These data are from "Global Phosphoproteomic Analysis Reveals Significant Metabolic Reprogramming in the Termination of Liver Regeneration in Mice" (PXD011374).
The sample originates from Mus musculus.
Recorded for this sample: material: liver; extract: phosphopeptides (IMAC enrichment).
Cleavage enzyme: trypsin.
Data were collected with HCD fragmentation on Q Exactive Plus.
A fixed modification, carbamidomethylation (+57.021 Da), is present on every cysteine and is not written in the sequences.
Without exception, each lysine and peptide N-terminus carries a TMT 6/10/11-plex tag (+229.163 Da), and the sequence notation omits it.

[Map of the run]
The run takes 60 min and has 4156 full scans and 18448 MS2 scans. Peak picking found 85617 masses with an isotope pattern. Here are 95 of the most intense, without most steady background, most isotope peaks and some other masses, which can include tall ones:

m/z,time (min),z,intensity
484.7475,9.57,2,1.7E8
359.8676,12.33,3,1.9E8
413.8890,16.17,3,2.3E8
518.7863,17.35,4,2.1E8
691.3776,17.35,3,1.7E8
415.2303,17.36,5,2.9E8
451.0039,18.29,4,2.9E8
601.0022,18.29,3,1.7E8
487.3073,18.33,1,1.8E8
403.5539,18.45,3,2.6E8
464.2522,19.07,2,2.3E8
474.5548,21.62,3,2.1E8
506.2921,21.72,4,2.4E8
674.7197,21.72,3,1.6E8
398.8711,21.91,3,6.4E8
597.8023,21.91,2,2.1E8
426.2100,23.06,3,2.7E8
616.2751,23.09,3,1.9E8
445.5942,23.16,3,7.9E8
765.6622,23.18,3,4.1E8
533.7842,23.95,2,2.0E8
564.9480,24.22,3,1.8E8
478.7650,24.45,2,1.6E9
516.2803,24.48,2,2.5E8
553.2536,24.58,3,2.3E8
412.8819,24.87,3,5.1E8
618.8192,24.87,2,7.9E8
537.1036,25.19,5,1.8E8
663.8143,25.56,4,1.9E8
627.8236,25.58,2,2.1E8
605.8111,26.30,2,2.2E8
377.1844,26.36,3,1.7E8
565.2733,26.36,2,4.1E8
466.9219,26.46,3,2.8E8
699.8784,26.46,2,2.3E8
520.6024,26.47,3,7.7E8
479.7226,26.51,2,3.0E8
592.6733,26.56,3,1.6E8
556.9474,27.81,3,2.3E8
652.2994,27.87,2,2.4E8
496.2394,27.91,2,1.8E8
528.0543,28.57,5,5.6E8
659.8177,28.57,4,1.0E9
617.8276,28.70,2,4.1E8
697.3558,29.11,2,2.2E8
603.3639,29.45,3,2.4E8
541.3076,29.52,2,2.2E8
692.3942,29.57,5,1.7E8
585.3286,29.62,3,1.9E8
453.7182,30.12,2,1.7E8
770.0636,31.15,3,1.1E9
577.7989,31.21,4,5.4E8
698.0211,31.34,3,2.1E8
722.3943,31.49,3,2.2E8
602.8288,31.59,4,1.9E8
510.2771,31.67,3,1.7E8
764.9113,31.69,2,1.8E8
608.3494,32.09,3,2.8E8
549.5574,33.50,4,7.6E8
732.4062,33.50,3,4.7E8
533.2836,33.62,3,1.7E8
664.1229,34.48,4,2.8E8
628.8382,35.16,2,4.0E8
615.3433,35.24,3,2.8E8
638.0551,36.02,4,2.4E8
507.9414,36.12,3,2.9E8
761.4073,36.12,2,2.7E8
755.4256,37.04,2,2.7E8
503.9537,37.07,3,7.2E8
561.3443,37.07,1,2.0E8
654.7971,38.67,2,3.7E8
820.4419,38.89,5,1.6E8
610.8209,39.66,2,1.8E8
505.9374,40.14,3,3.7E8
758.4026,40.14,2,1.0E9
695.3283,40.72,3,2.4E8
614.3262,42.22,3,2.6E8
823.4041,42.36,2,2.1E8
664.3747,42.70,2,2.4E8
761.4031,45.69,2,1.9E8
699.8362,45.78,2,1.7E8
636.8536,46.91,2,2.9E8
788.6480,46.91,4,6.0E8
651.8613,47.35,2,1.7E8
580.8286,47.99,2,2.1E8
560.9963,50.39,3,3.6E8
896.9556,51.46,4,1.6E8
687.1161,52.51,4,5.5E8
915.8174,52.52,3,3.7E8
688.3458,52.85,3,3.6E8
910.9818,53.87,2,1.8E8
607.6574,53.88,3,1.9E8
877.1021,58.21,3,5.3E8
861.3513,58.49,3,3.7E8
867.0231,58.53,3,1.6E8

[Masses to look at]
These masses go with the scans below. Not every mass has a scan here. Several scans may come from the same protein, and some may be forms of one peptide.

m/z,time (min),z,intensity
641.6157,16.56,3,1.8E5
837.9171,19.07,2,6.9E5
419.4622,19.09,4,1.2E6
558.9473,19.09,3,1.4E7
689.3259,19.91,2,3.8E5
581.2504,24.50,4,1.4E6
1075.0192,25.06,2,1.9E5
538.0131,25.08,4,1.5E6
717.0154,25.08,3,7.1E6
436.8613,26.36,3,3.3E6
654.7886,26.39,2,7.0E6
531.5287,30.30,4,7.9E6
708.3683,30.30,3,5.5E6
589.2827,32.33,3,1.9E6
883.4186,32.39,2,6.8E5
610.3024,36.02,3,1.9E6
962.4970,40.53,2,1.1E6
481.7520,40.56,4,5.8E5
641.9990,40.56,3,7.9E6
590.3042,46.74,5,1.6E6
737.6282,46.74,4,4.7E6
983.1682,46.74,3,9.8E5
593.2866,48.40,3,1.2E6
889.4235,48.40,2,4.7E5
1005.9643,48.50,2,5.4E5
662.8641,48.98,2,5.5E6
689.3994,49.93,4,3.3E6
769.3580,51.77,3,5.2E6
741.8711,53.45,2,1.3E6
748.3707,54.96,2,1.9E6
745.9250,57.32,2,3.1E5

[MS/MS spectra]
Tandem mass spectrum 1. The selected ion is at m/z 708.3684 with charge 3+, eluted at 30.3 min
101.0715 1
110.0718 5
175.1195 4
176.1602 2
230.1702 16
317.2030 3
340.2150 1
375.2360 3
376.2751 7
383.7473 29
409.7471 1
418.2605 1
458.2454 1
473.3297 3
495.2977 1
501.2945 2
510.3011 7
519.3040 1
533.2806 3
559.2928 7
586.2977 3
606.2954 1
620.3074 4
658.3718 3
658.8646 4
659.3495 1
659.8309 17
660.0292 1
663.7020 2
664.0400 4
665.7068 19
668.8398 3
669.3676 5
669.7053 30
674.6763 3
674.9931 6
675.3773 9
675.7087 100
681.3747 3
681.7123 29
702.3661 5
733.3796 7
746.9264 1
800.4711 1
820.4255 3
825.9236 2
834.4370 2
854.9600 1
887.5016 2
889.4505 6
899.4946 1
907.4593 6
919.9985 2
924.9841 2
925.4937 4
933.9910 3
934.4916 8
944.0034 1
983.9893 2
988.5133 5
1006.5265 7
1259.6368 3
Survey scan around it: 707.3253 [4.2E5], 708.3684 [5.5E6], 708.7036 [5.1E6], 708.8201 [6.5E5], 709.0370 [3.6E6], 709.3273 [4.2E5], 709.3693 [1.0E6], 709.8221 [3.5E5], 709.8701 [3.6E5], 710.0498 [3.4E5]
Candidate sequences:
1) SSESLSSVPSS(ph)PHRK | 95%
What each peak is: 110.0718 -> imm(H); 230.1702 -> whole tag; 317.2030 -> b1; 375.2360 -> y4-NH3²⁺; 376.2751 -> y1; 383.7473 -> y4²⁺; 418.2605 -> y5-H3PO4²⁺; 458.2454 -> y5-H2O²⁺; 510.3011 -> y7-H3PO4²⁺; 533.2806 -> b3; 559.2928 -> y7²⁺; 620.3074 -> b4; 675.7087 -> precursor-H3PO4³⁺; 702.3661 -> precursor-H2O³⁺; 746.9264 -> y12-H3PO4²⁺; 820.4255 -> b6; 854.9600 -> y14-H3PO4²⁺; 889.4505 -> b7-H2O; 907.4593 -> b7; 988.5133 -> b8-H2O; 1006.5265 -> b8; 1259.6368 -> b11-H3PO4

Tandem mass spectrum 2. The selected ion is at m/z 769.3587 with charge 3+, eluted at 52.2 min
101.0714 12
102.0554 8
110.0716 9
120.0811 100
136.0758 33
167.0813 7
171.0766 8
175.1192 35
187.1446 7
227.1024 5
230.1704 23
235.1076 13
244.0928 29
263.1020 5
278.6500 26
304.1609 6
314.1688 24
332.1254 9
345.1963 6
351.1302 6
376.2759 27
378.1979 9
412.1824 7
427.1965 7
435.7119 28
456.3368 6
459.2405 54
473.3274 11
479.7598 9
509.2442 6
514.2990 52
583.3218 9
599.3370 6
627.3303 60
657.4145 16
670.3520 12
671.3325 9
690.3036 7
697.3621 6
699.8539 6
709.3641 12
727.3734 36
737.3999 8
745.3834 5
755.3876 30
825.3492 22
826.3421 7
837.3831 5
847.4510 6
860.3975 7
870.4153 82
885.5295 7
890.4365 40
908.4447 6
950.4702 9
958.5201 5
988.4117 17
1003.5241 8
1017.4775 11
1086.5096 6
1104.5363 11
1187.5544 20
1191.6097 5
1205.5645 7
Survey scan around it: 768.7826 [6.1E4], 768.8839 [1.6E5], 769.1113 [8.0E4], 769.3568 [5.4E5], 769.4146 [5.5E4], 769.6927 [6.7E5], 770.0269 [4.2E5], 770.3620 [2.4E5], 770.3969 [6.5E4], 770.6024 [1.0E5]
Candidate sequences:
1) DNPAQDFSTLYGSS(ph)PLER | 95%
What each peak is: 101.0714 -> imm(Q); 102.0554 -> imm(E); 120.0811 -> imm(F); 136.0758 -> imm(Y); 175.1192 -> y1; 230.1704 -> whole tag; 235.1076 -> internal FS; 244.0928 -> internal QD; 263.1020 -> internal DF; 304.1609 -> y2; 345.1963 -> b1; 412.1824 -> internal PAQD; 459.2405 -> b2; 514.2990 -> y4; 583.3218 -> y5-H3PO4; 599.3370 -> a4; 627.3303 -> b4; 670.3520 -> y6-H3PO4; 727.3734 -> y7-H3PO4; 755.3876 -> b5; 825.3492 -> y7; 870.4153 -> b6; 890.4365 -> y8-H3PO4; 988.4117 -> y8; 1003.5241 -> y9-H3PO4; 1017.4775 -> b7; 1086.5096 -> b8-H2O; 1187.5544 -> b9-H2O; 1191.6097 -> y11-H3PO4; 1205.5645 -> b9

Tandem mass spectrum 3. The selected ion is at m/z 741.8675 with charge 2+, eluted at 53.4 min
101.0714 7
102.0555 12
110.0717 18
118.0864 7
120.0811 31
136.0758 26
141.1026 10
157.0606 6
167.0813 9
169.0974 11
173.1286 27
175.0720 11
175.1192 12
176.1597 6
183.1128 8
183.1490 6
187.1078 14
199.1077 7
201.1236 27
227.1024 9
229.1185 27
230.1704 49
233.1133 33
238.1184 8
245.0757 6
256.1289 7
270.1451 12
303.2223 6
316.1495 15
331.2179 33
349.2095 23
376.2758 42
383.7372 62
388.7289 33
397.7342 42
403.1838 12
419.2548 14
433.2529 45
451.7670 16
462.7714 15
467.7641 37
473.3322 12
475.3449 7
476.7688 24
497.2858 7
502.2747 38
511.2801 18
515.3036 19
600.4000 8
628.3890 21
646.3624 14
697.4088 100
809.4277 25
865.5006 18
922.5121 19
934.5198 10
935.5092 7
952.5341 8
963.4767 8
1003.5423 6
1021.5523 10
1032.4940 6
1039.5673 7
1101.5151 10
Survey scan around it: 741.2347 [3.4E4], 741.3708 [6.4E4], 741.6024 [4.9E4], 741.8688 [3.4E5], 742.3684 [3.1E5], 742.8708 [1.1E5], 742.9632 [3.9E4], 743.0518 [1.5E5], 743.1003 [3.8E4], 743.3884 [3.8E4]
Candidate sequences:
1) TPSLS(ph)PASSLDV | 99%
What each peak is: 118.0864 -> y1; 230.1704 -> whole tag; 233.1133 -> y2; 238.1184 -> internal PAS-H2O; 256.1289 -> internal PAS; 303.2223 -> a1; 316.1495 -> internal SLD; 331.2179 -> b1; 403.1838 -> internal SSLD; 515.3036 -> b3; 628.3890 -> b4; 697.4088 -> b5-H3PO4; 865.5006 -> b7-H3PO4; 952.5341 -> b8-H3PO4; 963.4767 -> b7; 1032.4940 -> b8-H2O; 1039.5673 -> b9-H3PO4

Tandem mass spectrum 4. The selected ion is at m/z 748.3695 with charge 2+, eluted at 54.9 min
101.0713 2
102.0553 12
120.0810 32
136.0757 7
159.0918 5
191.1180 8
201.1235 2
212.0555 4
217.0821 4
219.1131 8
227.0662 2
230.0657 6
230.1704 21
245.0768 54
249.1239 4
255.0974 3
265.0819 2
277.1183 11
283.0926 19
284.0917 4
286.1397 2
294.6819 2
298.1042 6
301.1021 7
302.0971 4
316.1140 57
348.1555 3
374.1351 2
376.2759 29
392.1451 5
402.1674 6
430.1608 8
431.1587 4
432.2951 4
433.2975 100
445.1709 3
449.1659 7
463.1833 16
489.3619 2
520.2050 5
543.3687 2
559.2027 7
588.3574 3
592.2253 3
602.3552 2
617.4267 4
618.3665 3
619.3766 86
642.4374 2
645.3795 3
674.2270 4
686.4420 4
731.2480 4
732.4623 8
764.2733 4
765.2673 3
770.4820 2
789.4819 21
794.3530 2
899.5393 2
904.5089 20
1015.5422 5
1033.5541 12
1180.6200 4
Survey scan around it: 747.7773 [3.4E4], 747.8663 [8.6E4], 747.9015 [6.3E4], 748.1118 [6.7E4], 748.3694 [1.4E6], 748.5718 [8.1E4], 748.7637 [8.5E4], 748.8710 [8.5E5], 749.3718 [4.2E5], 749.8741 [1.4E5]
Candidate sequences: none found

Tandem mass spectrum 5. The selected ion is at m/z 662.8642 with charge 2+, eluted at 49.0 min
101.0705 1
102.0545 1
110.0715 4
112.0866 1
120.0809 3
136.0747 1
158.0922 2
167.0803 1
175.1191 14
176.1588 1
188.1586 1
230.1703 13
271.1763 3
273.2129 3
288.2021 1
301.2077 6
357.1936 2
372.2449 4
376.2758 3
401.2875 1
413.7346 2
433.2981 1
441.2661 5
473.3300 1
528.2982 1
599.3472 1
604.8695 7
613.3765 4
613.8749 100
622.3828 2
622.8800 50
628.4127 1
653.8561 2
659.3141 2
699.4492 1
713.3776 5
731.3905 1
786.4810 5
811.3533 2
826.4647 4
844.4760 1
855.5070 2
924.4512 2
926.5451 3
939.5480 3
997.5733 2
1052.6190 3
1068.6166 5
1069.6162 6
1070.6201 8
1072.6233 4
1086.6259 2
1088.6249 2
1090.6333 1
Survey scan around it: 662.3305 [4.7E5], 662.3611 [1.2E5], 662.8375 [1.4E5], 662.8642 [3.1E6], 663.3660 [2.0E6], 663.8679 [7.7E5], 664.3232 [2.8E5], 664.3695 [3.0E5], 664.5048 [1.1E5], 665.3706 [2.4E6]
Candidate sequences:
1) AAS(ph)SANLLLR | 99%
What each peak is: 112.0866 -> imm(R-NH3); 158.0922 -> y1-NH3; 175.1191 -> y1; 230.1703 -> whole tag; 271.1763 -> y2-NH3; 273.2129 -> a1; 288.2021 -> y2; 301.2077 -> b1; 372.2449 -> b2; 401.2875 -> y3; 441.2661 -> b3-H3PO4; 528.2982 -> b4-H3PO4; 613.8749 -> precursor-H3PO4²⁺; 628.4127 -> y5; 653.8561 -> precursor-H2O²⁺; 699.4492 -> y6; 713.3776 -> b6-H3PO4; 786.4810 -> y7; 811.3533 -> b6; 826.4647 -> b7-H3PO4; 855.5070 -> y8-H3PO4; 926.5451 -> y9-H3PO4; 939.5480 -> b8-H3PO4; 1052.6190 -> b9-H3PO4

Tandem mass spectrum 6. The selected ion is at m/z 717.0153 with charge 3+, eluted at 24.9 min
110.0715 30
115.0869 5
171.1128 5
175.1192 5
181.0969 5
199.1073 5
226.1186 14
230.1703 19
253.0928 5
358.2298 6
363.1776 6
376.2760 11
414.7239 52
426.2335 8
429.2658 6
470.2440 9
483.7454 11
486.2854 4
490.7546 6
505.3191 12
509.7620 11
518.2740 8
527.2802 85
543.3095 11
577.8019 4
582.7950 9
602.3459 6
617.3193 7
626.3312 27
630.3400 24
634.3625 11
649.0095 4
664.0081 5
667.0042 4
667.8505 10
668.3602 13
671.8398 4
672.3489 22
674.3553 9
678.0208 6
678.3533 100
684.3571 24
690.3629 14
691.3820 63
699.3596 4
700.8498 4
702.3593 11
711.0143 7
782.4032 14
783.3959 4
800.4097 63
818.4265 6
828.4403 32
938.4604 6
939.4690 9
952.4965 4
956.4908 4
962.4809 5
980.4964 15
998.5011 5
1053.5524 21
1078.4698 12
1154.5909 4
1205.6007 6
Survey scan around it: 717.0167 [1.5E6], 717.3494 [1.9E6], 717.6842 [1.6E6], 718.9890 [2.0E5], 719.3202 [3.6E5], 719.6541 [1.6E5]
Candidate sequences:
1) GAAGGSST(ph)PTPQHGEEK | 85%
2) GAAGGSS(ph)TPTPQHGEEK | 15%
What each peak is for the first candidate: 110.0715 -> imm(H); 171.1128 -> internal PT-CO; 181.0969 -> internal PT-H2O; 199.1073 -> internal PT; 226.1186 -> internal PQ; 230.1703 -> whole tag; 358.2298 -> b2; 363.1776 -> internal PQH; 376.2760 -> y1; 414.7239 -> y5²⁺; 429.2658 -> b3; 470.2440 -> y6-NH3²⁺; 486.2854 -> b4; 505.3191 -> y2; 518.2740 -> y7-H2O²⁺; 527.2802 -> y7²⁺; 543.3095 -> b5; 577.8019 -> y8²⁺; 602.3459 -> a6; 617.3193 -> y9-H2O²⁺; 626.3312 -> y9²⁺; 630.3400 -> b6; 634.3625 -> y3; 667.8505 -> y10-H3PO4²⁺; 674.3553 -> y4-NH3; 684.3571 -> precursor-H3PO4³⁺; 691.3820 -> y4; 699.3596 -> b7-H2O; 711.0143 -> precursor-H2O³⁺; 783.3959 -> y13-H3PO4²⁺; 800.4097 -> b8-H3PO4; 828.4403 -> y5; 939.4690 -> y6-NH3; 956.4908 -> y6; 998.5011 -> b10-H3PO4; 1053.5524 -> y7; 1078.4698 -> b10-H2O; 1154.5909 -> y8

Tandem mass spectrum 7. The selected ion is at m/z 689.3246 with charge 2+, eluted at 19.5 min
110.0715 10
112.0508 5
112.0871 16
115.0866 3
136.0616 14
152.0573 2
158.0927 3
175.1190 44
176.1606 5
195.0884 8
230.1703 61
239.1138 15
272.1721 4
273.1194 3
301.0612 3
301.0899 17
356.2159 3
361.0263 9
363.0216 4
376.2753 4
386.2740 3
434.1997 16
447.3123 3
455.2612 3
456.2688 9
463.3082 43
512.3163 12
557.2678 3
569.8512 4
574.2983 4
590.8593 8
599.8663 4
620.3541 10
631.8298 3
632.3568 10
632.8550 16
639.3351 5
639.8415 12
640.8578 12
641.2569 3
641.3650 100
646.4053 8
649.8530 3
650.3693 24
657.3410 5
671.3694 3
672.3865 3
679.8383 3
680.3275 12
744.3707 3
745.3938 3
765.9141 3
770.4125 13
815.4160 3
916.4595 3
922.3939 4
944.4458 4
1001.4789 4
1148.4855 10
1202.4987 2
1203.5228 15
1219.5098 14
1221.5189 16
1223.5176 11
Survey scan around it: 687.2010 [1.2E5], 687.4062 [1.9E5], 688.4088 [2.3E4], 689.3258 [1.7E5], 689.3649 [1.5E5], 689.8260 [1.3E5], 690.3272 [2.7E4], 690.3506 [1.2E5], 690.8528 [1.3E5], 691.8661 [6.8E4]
Candidate sequences:
1) PESNSAEGSDR | 99%
What each peak is: 112.0871 -> imm(R-NH3); 158.0927 -> y1-NH3; 175.1190 -> y1; 230.1703 -> whole tag; 273.1194 -> y2-NH3; 434.1997 -> y4; 456.2688 -> b2; 639.3351 -> b4-H2O; 657.3410 -> b4; 680.3275 -> precursor-H2O²⁺; 744.3707 -> b5; 815.4160 -> b6; 916.4595 -> a7; 922.3939 -> y9; 944.4458 -> b7; 1001.4789 -> b8; 1203.5228 -> b10

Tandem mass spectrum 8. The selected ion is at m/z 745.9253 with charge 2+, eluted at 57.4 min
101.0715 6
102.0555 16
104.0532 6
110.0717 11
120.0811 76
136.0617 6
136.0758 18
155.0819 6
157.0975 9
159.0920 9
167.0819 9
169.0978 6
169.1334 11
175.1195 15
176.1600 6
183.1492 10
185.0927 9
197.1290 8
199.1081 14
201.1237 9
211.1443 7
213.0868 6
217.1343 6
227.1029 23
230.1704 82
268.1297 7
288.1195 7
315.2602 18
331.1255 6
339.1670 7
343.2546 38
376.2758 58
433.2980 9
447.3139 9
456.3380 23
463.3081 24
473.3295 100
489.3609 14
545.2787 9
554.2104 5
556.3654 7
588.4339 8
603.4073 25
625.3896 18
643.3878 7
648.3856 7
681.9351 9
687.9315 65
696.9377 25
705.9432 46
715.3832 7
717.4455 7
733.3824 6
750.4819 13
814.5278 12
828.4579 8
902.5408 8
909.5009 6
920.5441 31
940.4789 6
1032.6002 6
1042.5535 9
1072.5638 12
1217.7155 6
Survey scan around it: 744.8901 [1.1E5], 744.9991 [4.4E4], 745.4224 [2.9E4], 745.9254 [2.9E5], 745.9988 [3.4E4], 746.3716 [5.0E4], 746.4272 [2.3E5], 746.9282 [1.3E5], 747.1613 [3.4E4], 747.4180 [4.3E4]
Candidate sequences:
1) ILFFST(ph)PK | 85%
2) ILFFS(ph)TPK | 10%
What each peak is for the first candidate: 120.0811 -> imm(F); 230.1704 -> whole tag; 315.2602 -> a1; 343.2546 -> b1; 376.2758 -> y1; 456.3380 -> b2; 473.3295 -> y2; 556.3654 -> y3-H3PO4; 603.4073 -> b3; 696.9377 -> precursor-H3PO4²⁺; 750.4819 -> b4; 920.5441 -> b6-H3PO4

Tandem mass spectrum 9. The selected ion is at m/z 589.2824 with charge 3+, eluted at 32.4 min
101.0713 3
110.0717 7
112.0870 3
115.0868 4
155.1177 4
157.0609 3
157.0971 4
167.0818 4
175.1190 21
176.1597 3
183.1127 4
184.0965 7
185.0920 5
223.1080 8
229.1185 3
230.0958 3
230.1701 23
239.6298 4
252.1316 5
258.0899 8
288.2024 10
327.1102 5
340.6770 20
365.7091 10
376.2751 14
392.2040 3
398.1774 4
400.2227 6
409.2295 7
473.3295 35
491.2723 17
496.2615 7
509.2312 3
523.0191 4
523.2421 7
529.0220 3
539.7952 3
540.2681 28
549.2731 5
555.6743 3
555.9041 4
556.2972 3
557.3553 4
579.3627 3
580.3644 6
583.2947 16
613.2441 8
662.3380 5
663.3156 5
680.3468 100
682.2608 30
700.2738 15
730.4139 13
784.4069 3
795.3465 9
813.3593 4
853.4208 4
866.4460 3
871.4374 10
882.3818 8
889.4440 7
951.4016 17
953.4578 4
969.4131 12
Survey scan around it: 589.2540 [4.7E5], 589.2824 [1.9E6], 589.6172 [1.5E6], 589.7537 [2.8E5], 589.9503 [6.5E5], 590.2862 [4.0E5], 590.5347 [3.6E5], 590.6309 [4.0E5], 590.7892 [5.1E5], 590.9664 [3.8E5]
Candidate sequences:
1) S(ph)SESLSSVPSSPHR | 55%
2) SS(ph)ESLSSVPSSPHR | 40%
What each peak is for the first candidate: 110.0717 -> imm(H); 112.0870 -> imm(R-NH3); 157.0971 -> internal PS-CO; 167.0818 -> internal PS-H2O; 175.1190 -> y1; 185.0920 -> internal PS; 230.1701 -> whole tag; 239.6298 -> y4-H2O²⁺; 340.6770 -> y6²⁺; 392.2040 -> y3-NH3; 409.2295 -> y3; 496.2615 -> y4; 583.2947 -> y5; 613.2441 -> b3; 662.3380 -> y6-H2O; 663.3156 -> y6-NH3; 680.3468 -> y6; 682.2608 -> b4-H2O; 700.2738 -> b4; 795.3465 -> b5-H2O; 813.3593 -> b5; 866.4460 -> y8; 882.3818 -> b6-H2O; 889.4440 -> b7-H3PO4; 969.4131 -> b7-H2O

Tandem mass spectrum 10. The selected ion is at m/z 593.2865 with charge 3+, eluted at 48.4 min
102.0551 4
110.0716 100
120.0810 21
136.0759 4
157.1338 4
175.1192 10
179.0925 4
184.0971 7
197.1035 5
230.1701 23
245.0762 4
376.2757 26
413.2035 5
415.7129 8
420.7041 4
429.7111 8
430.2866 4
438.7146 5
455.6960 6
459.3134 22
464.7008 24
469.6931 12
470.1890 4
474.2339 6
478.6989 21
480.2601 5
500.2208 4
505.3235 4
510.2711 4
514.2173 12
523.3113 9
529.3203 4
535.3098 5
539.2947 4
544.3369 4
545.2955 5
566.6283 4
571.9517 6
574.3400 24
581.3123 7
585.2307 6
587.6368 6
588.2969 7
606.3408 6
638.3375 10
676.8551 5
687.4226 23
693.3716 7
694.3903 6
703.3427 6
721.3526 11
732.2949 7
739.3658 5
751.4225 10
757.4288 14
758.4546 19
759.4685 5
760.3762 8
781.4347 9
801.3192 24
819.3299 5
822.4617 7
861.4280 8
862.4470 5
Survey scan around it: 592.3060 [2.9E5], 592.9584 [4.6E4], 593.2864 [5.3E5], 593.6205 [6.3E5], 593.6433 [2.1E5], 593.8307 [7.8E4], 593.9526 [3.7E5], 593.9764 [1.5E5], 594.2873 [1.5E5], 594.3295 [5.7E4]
Candidate sequences:
1) S(ph)GMFSHALDM(ox)K | 98%
What each peak is: 110.0716 -> imm(H); 120.0810 -> imm(F); 230.1701 -> whole tag; 376.2757 -> y1; 429.7111 -> b6-H3PO4²⁺; 459.3134 -> y2-CH4SO; 469.6931 -> b6-H2O²⁺; 478.6989 -> b6²⁺; 480.2601 -> y6²⁺; 514.2173 -> b7²⁺; 523.3113 -> y2; 571.9517 -> precursor-CH4SO³⁺; 574.3400 -> y3-CH4SO; 585.2307 -> b3; 638.3375 -> y3; 687.4226 -> y4-CH4SO; 721.3526 -> b5-H3PO4; 732.2949 -> b4; 751.4225 -> y4; 801.3192 -> b5-H2O; 819.3299 -> b5; 822.4617 -> y5

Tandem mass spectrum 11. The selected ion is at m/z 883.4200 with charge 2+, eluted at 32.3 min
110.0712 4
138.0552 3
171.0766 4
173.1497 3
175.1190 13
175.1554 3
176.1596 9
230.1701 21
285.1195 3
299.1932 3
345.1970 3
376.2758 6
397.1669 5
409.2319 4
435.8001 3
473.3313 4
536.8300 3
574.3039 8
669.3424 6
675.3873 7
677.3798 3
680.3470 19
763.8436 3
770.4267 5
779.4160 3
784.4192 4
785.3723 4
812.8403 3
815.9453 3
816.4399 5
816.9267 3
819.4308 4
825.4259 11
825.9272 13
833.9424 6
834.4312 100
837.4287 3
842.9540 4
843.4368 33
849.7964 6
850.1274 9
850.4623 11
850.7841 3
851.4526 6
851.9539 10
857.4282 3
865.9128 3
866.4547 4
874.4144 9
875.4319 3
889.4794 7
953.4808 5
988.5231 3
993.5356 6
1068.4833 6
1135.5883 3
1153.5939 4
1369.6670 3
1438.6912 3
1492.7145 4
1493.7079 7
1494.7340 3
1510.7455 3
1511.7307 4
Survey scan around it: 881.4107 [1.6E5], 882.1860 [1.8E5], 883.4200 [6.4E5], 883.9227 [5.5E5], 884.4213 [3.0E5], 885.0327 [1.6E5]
Candidate sequences:
1) S(ph)SESLSSVPSSPHR | 99%
What each peak is: 110.0712 -> imm(H); 175.1190 -> y1; 230.1701 -> whole tag; 397.1669 -> b1; 409.2319 -> y3; 680.3470 -> y6; 779.4160 -> y7; 834.4312 -> precursor-H3PO4²⁺; 866.4547 -> y8; 874.4144 -> precursor-H2O²⁺; 953.4808 -> y9; 988.5231 -> b8-H3PO4; 1068.4833 -> b8-H2O; 1135.5883 -> y11-H2O; 1153.5939 -> y11; 1369.6670 -> y13

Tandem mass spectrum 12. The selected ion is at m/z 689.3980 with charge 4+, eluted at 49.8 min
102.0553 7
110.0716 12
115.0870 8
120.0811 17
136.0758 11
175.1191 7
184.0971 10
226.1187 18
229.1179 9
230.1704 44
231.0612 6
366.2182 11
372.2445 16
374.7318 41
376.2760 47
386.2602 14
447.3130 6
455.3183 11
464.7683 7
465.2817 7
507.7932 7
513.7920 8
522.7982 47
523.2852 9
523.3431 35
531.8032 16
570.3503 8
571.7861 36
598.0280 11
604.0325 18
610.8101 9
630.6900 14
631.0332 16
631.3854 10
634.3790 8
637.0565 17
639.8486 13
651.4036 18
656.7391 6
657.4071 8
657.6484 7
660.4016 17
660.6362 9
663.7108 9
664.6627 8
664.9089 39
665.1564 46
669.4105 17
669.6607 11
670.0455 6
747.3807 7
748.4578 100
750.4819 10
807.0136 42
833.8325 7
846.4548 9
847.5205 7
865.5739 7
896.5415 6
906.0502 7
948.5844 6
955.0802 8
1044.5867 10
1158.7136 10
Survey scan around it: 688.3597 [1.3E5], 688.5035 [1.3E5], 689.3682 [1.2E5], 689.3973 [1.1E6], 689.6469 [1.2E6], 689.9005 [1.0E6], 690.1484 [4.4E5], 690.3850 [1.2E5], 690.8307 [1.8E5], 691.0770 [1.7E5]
Candidate sequences:
1) KSS(ph)WDPKPITVPQFK | 60%
2) KS(ph)SWDPKPITVPQFK | 35%
What each peak is for the first candidate: 120.0811 -> imm(F); 226.1187 -> internal PQ; 230.1704 -> whole tag; 366.2182 -> y4-NH3²⁺; 372.2445 -> b3-H3PO4²⁺; 374.7318 -> y4²⁺; 376.2760 -> y1; 455.3183 -> internal PK; 465.2817 -> b4-H3PO4²⁺; 522.7982 -> b5-H3PO4²⁺; 523.3431 -> y2; 571.7861 -> b5²⁺; 634.3790 -> y3-NH3; 651.4036 -> y3; 664.9089 -> precursor-H3PO4⁴⁺; 665.1564 -> precursor-H3PO4⁴⁺ 13C; 748.4578 -> y4; 807.0136 -> y10²⁺; 847.5205 -> y5; 865.5739 -> internal PKPITV; 955.0802 -> b11-H3PO4²⁺; 1044.5867 -> b5-H3PO4; 1158.7136 -> y8

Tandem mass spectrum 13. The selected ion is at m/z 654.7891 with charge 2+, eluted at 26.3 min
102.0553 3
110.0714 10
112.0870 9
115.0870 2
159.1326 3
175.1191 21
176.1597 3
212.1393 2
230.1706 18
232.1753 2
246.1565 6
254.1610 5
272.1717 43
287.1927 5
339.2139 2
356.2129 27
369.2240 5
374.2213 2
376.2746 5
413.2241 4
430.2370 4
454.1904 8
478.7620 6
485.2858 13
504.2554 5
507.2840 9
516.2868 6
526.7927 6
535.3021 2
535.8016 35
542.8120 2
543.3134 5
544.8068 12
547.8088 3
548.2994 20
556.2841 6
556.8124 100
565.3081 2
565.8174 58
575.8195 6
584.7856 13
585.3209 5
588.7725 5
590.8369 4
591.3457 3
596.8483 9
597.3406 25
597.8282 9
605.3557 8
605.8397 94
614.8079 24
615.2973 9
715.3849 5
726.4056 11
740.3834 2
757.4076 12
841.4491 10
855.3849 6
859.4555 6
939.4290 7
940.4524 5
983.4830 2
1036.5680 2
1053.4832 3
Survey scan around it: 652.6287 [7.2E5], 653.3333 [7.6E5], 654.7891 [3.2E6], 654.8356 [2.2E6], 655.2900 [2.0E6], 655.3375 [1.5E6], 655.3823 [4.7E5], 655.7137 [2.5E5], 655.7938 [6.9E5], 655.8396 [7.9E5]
Candidate sequences:
1) GS(ph)PRYS(ph)PR | 99%
What each peak is: 112.0870 -> imm(R-NH3); 175.1191 -> y1; 230.1706 -> whole tag; 254.1610 -> y2-H2O; 272.1717 -> y2; 287.1927 -> b1; 356.2129 -> b2-H3PO4; 454.1904 -> b2; 504.2554 -> y4-H3PO4; 757.4076 -> y6-H3PO4; 855.3849 -> y6; 939.4290 -> b6-H3PO4

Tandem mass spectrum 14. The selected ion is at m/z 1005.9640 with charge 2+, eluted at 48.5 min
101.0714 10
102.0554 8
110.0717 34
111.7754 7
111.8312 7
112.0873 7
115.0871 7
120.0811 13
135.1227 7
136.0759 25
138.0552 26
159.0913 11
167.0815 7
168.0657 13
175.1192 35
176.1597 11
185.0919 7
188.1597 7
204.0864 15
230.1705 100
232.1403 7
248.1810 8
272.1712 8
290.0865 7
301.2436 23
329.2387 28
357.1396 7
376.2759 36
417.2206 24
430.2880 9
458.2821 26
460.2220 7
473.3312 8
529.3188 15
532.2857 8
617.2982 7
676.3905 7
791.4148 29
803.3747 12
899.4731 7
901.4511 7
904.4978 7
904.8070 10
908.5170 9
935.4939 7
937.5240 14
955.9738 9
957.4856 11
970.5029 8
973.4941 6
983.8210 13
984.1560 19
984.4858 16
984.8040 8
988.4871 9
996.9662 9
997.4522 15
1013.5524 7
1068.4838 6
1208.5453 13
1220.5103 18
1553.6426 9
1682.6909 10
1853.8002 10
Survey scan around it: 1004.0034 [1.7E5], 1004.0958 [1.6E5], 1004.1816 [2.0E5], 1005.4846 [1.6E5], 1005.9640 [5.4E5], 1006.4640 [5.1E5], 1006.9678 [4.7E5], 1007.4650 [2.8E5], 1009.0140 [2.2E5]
Candidate sequences:
1) VEAFDCQEWAEGQGR | 99%
What each peak is: 101.0714 -> imm(Q); 102.0554 -> imm(E); 112.0873 -> imm(R-NH3); 120.0811 -> imm(F); 159.0913 -> imm(W); 175.1192 -> y1; 230.1705 -> whole tag; 232.1403 -> y2; 301.2436 -> a1; 329.2387 -> b1; 417.2206 -> y4; 430.2880 -> a2; 458.2821 -> b2; 529.3188 -> b3; 617.2982 -> y6; 676.3905 -> b4; 791.4148 -> b5; 803.3747 -> y7; 996.9662 -> precursor-H2O²⁺; 997.4522 -> precursor-NH3²⁺; 1208.5453 -> b8; 1220.5103 -> y10; 1553.6426 -> y13; 1682.6909 -> y14

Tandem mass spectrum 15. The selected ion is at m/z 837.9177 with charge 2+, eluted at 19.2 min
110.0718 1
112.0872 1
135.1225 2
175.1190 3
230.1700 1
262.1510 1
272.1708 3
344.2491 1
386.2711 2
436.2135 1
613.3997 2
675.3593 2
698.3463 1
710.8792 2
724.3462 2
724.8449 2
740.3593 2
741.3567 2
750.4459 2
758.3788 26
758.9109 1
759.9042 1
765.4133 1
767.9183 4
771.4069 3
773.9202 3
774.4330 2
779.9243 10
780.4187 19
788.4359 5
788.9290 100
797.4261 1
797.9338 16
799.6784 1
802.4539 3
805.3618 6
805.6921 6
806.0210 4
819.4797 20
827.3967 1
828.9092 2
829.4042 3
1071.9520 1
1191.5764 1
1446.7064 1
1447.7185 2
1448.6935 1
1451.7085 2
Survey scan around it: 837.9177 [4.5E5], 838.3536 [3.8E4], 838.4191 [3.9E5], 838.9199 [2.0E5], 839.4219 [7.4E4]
Candidate sequences:
1) RLNHS(ph)PPQSSSR | 99%
What each peak is: 110.0718 -> imm(H); 112.0872 -> imm(R-NH3); 175.1190 -> y1; 230.1700 -> whole tag; 262.1510 -> y2; 386.2711 -> b1; 436.2135 -> y4; 613.3997 -> b3; 698.3463 -> b10-H2O²⁺; 741.3567 -> y7-NH3; 758.3788 -> y7; 788.9290 -> precursor-H3PO4²⁺; 819.4797 -> b5-H3PO4; 827.3967 -> y8-H3PO4; 828.9092 -> precursor-H2O²⁺; 829.4042 -> precursor-NH3²⁺; 1191.5764 -> y11-H3PO4

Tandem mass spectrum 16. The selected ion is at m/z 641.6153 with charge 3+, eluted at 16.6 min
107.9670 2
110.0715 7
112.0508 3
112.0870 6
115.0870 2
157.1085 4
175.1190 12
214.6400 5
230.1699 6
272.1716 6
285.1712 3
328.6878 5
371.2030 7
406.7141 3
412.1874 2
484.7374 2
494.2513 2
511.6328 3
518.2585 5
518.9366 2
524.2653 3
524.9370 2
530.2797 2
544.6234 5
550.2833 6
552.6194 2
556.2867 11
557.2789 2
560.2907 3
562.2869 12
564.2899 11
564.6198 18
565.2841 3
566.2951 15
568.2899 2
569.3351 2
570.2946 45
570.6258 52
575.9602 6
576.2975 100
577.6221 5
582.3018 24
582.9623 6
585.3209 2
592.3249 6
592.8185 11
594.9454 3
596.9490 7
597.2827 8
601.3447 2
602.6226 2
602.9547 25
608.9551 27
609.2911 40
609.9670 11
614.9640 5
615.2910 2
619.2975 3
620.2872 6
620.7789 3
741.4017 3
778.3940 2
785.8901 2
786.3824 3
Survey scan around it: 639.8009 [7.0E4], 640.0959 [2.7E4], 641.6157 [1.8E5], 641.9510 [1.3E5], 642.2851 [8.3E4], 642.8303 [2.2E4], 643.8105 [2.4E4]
Candidate sequences:
1) RNS(ph)SSSSS(ph)PSERPR | 35%
2) RNS(ph)SS(ph)SSSPSERPR | 15%
3) RNSS(ph)SSSS(ph)PSERPR | 10%
4) RNS(ph)SSSS(ph)SPSERPR | 5%
5) something else | 35%
What each peak is for the first candidate: 112.0870 -> imm(R-NH3); 157.1085 -> y1-H2O; 175.1190 -> y1; 214.6400 -> y3²⁺; 230.1699 -> whole tag; 272.1716 -> y2; 285.1712 -> b3-H3PO4²⁺; 328.6878 -> b4-H3PO4²⁺; 371.2030 -> y6²⁺; 412.1874 -> b5-H2O²⁺; 569.3351 -> b3-H3PO4; 608.9551 -> precursor-H3PO4³⁺; 609.2911 -> precursor-H3PO4³⁺ 13C; 741.4017 -> y6

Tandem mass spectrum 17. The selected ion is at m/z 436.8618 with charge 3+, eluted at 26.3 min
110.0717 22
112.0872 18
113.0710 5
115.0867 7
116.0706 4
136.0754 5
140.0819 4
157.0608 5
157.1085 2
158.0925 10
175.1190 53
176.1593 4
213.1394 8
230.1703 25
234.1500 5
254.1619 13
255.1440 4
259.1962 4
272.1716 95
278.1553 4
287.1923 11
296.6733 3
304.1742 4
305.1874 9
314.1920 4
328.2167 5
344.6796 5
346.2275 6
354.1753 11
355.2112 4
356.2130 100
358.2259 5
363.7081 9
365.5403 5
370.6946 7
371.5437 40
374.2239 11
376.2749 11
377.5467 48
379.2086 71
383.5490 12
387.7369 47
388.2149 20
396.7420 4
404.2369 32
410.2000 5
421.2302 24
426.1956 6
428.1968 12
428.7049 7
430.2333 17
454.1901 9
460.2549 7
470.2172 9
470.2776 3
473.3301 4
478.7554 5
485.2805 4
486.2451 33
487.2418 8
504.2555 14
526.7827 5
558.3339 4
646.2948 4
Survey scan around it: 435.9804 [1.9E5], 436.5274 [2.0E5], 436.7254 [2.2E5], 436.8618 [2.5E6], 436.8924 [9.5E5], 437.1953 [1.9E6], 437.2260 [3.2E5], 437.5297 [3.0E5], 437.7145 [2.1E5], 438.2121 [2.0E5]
Same neutral mass as scan 13, at another charge and at about the same time. Shared peaks include that scan's b1, b2, y1 and y2.
Candidate sequences:
1) GS(ph)PRYS(ph)PR | 99%
What each peak is: 112.0872 -> imm(R-NH3); 136.0754 -> imm(Y); 157.1085 -> y1-H2O; 158.0925 -> y1-NH3; 175.1190 -> y1; 230.1703 -> whole tag; 254.1619 -> y2-H2O; 255.1440 -> y2-NH3; 259.1962 -> a1; 272.1716 -> y2; 287.1923 -> b1; 305.1874 -> b4-H3PO4²⁺; 354.1753 -> b4²⁺; 356.2130 -> b2-H3PO4; 379.2086 -> y6-H3PO4²⁺; 426.1956 -> a2; 428.1968 -> y6²⁺; 454.1901 -> b2; 470.2172 -> b6-H3PO4²⁺; 504.2555 -> y4-H3PO4

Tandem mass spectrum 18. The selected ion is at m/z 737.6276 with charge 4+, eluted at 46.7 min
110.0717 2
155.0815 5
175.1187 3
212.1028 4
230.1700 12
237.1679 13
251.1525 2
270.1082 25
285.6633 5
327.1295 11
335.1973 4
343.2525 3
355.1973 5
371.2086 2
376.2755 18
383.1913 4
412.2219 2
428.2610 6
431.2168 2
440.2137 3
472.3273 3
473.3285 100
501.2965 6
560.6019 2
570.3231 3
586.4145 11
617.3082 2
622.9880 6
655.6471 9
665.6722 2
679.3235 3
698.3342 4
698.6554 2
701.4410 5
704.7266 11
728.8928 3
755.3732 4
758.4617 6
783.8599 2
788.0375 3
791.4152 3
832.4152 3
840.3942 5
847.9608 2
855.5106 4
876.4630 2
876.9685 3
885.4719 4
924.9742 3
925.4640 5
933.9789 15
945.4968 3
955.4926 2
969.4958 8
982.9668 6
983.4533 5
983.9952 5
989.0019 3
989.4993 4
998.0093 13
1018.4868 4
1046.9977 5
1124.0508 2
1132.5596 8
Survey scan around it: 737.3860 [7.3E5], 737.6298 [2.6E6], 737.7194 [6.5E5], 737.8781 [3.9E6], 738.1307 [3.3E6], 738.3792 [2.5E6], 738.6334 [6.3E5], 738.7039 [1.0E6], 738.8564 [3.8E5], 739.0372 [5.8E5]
Candidate sequences:
1) RDS(ph)VGGEGDREVLLGDAGPGDLPK | 99%
What each peak is: 155.0815 -> internal GP; 212.1028 -> internal GPG; 230.1700 -> whole tag; 237.1679 -> y2²⁺; 251.1525 -> b2²⁺; 270.1082 -> internal PGD; 285.6633 -> b3-H3PO4²⁺; 327.1295 -> internal GPGD; 335.1973 -> b4-H3PO4²⁺; 376.2755 -> y1; 383.1913 -> internal PGDL; 428.2610 -> y6²⁺; 473.3285 -> y2; 501.2965 -> b2; 560.6019 -> b13³⁺; 570.3231 -> b3-H3PO4; 586.4145 -> y3; 617.3082 -> b15³⁺; 655.6471 -> b16³⁺; 679.3235 -> b17³⁺; 698.3342 -> b18³⁺; 701.4410 -> y4; 758.4617 -> y5; 783.8599 -> b12²⁺; 788.0375 -> b21³⁺; 791.4152 -> b13-H3PO4²⁺; 840.3942 -> b13²⁺; 847.9608 -> b14-H3PO4²⁺; 855.5106 -> y6; 876.4630 -> b15-H3PO4²⁺; 876.9685 -> b15-H3PO4²⁺ 13C; 933.9789 -> b16-H3PO4²⁺; 969.4958 -> b8-H3PO4; 982.9668 -> b16²⁺; 998.0093 -> b18-H3PO4²⁺; 1018.4868 -> b17²⁺; 1046.9977 -> b18²⁺; 1132.5596 -> b21-H3PO4²⁺

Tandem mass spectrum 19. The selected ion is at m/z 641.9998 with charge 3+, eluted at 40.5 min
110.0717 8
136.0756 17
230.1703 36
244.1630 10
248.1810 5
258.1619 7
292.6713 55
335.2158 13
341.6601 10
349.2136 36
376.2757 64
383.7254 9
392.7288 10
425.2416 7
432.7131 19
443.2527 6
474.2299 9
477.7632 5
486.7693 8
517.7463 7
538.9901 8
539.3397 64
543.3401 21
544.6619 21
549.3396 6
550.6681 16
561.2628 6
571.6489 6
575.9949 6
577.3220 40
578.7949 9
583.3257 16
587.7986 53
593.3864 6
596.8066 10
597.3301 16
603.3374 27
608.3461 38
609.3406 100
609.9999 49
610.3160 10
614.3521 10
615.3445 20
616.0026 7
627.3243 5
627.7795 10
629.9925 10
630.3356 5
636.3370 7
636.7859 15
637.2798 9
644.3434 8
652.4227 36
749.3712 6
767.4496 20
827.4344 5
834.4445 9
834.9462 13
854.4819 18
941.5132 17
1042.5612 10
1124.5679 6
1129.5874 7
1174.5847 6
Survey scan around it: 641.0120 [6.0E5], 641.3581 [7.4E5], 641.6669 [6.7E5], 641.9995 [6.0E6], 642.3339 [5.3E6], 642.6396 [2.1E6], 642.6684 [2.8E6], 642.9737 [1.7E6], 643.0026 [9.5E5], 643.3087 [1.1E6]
Candidate sequences:
1) RES(ph)LSTSSDLYK | 99%
What each peak is: 136.0756 -> imm(Y); 230.1703 -> whole tag; 258.1619 -> b2²⁺; 292.6713 -> b3-H3PO4²⁺; 341.6601 -> b3²⁺; 349.2136 -> b4-H3PO4²⁺; 376.2757 -> y1; 392.7288 -> b5-H3PO4²⁺; 432.7131 -> b5-H2O²⁺; 443.2527 -> b6-H3PO4²⁺; 486.7693 -> b7-H3PO4²⁺; 539.3397 -> y2; 587.7986 -> b9-H3PO4²⁺; 609.3406 -> precursor-H3PO4³⁺; 627.7795 -> b9-H2O²⁺; 636.7859 -> b9²⁺; 644.3434 -> b10-H3PO4²⁺; 652.4227 -> y3; 767.4496 -> y4; 854.4819 -> y5; 941.5132 -> y6; 1042.5612 -> y7; 1129.5874 -> y8; 1174.5847 -> b9-H3PO4

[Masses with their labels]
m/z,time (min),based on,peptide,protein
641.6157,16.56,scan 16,RNS(ph)SSSSS(ph)PSERPR (only a guess),"Eml3, if the peptide is right"
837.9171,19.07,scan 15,RLNHS(ph)PPQSSSR,Rbm26
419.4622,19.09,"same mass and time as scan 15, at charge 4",RLNHS(ph)PPQSSSR,Rbm26
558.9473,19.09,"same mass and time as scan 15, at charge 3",RLNHS(ph)PPQSSSR,Rbm26
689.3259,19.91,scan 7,PESNSAEGSDR,Hacl1
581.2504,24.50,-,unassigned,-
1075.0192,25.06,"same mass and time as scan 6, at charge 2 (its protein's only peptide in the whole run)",GAAGGSST(ph)PTPQHGEEK (site uncertain),Lzts3 (rests on one peptide)
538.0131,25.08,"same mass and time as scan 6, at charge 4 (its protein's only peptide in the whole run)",GAAGGSST(ph)PTPQHGEEK (site uncertain),Lzts3 (rests on one peptide)
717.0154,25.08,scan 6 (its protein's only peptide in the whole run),GAAGGSST(ph)PTPQHGEEK (site uncertain),Lzts3 (rests on one peptide)
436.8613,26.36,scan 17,GS(ph)PRYS(ph)PR,Srsf1
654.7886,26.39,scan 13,GS(ph)PRYS(ph)PR,Srsf1
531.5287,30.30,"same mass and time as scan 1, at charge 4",SSESLSSVPSS(ph)PHRK,Dop1b
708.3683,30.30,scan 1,SSESLSSVPSS(ph)PHRK,Dop1b
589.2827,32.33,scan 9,S(ph)SESLSSVPSSPHR (site uncertain),Dop1b
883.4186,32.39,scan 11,S(ph)SESLSSVPSSPHR,Dop1b
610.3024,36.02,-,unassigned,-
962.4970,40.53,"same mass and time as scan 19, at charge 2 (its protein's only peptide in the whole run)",RES(ph)LSTSSDLYK,Pum2 (rests on one peptide)
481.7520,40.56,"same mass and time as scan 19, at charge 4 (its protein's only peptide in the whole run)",RES(ph)LSTSSDLYK,Pum2 (rests on one peptide)
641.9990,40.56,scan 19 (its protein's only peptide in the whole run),RES(ph)LSTSSDLYK,Pum2 (rests on one peptide)
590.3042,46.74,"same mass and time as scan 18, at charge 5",RDS(ph)VGGEGDREVLLGDAGPGDLPK,Slc33a1
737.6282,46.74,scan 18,RDS(ph)VGGEGDREVLLGDAGPGDLPK,Slc33a1
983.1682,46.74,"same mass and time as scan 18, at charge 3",RDS(ph)VGGEGDREVLLGDAGPGDLPK,Slc33a1
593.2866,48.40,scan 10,S(ph)GMFSHALDM(ox)K,Slc33a1
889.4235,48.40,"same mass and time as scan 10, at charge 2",S(ph)GMFSHALDM(ox)K,Slc33a1
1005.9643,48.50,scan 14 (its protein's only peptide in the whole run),VEAFDCQEWAEGQGR,Acot12 (rests on one peptide)
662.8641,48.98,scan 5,AAS(ph)SANLLLR,Eml3
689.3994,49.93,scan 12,KSS(ph)WDPKPITVPQFK (site uncertain),Dop1b
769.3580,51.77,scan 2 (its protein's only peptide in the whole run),DNPAQDFSTLYGSS(ph)PLER,Med1 (rests on one peptide)
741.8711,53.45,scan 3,TPSLS(ph)PASSLDV,Eml3
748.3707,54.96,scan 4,unassigned,-
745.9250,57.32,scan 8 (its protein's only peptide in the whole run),ILFFST(ph)PK (site uncertain),Psmd8 (rests on one peptide)

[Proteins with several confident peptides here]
- Scans 1, 9, 11 and 12: 3 peptides of Protein DOP1B (Dop1b, Q3UHQ6). These scans cover residues 677-691 and 709-723 of its 2295 residues.
- Scans 3 and 5: 2 peptides of Echinoderm microtubule-associated protein-like 3 (Eml3, Q8VC03). These scans cover residues 175-184 and 886-897 of its 897 residues. Scan 16 may belong here too.
- Scans 10 and 18: 2 peptides of Acetyl-coenzyme A transporter 1 (Slc33a1, Q99J27). These scans cover residues 16-26 and 40-63 of its 550 residues.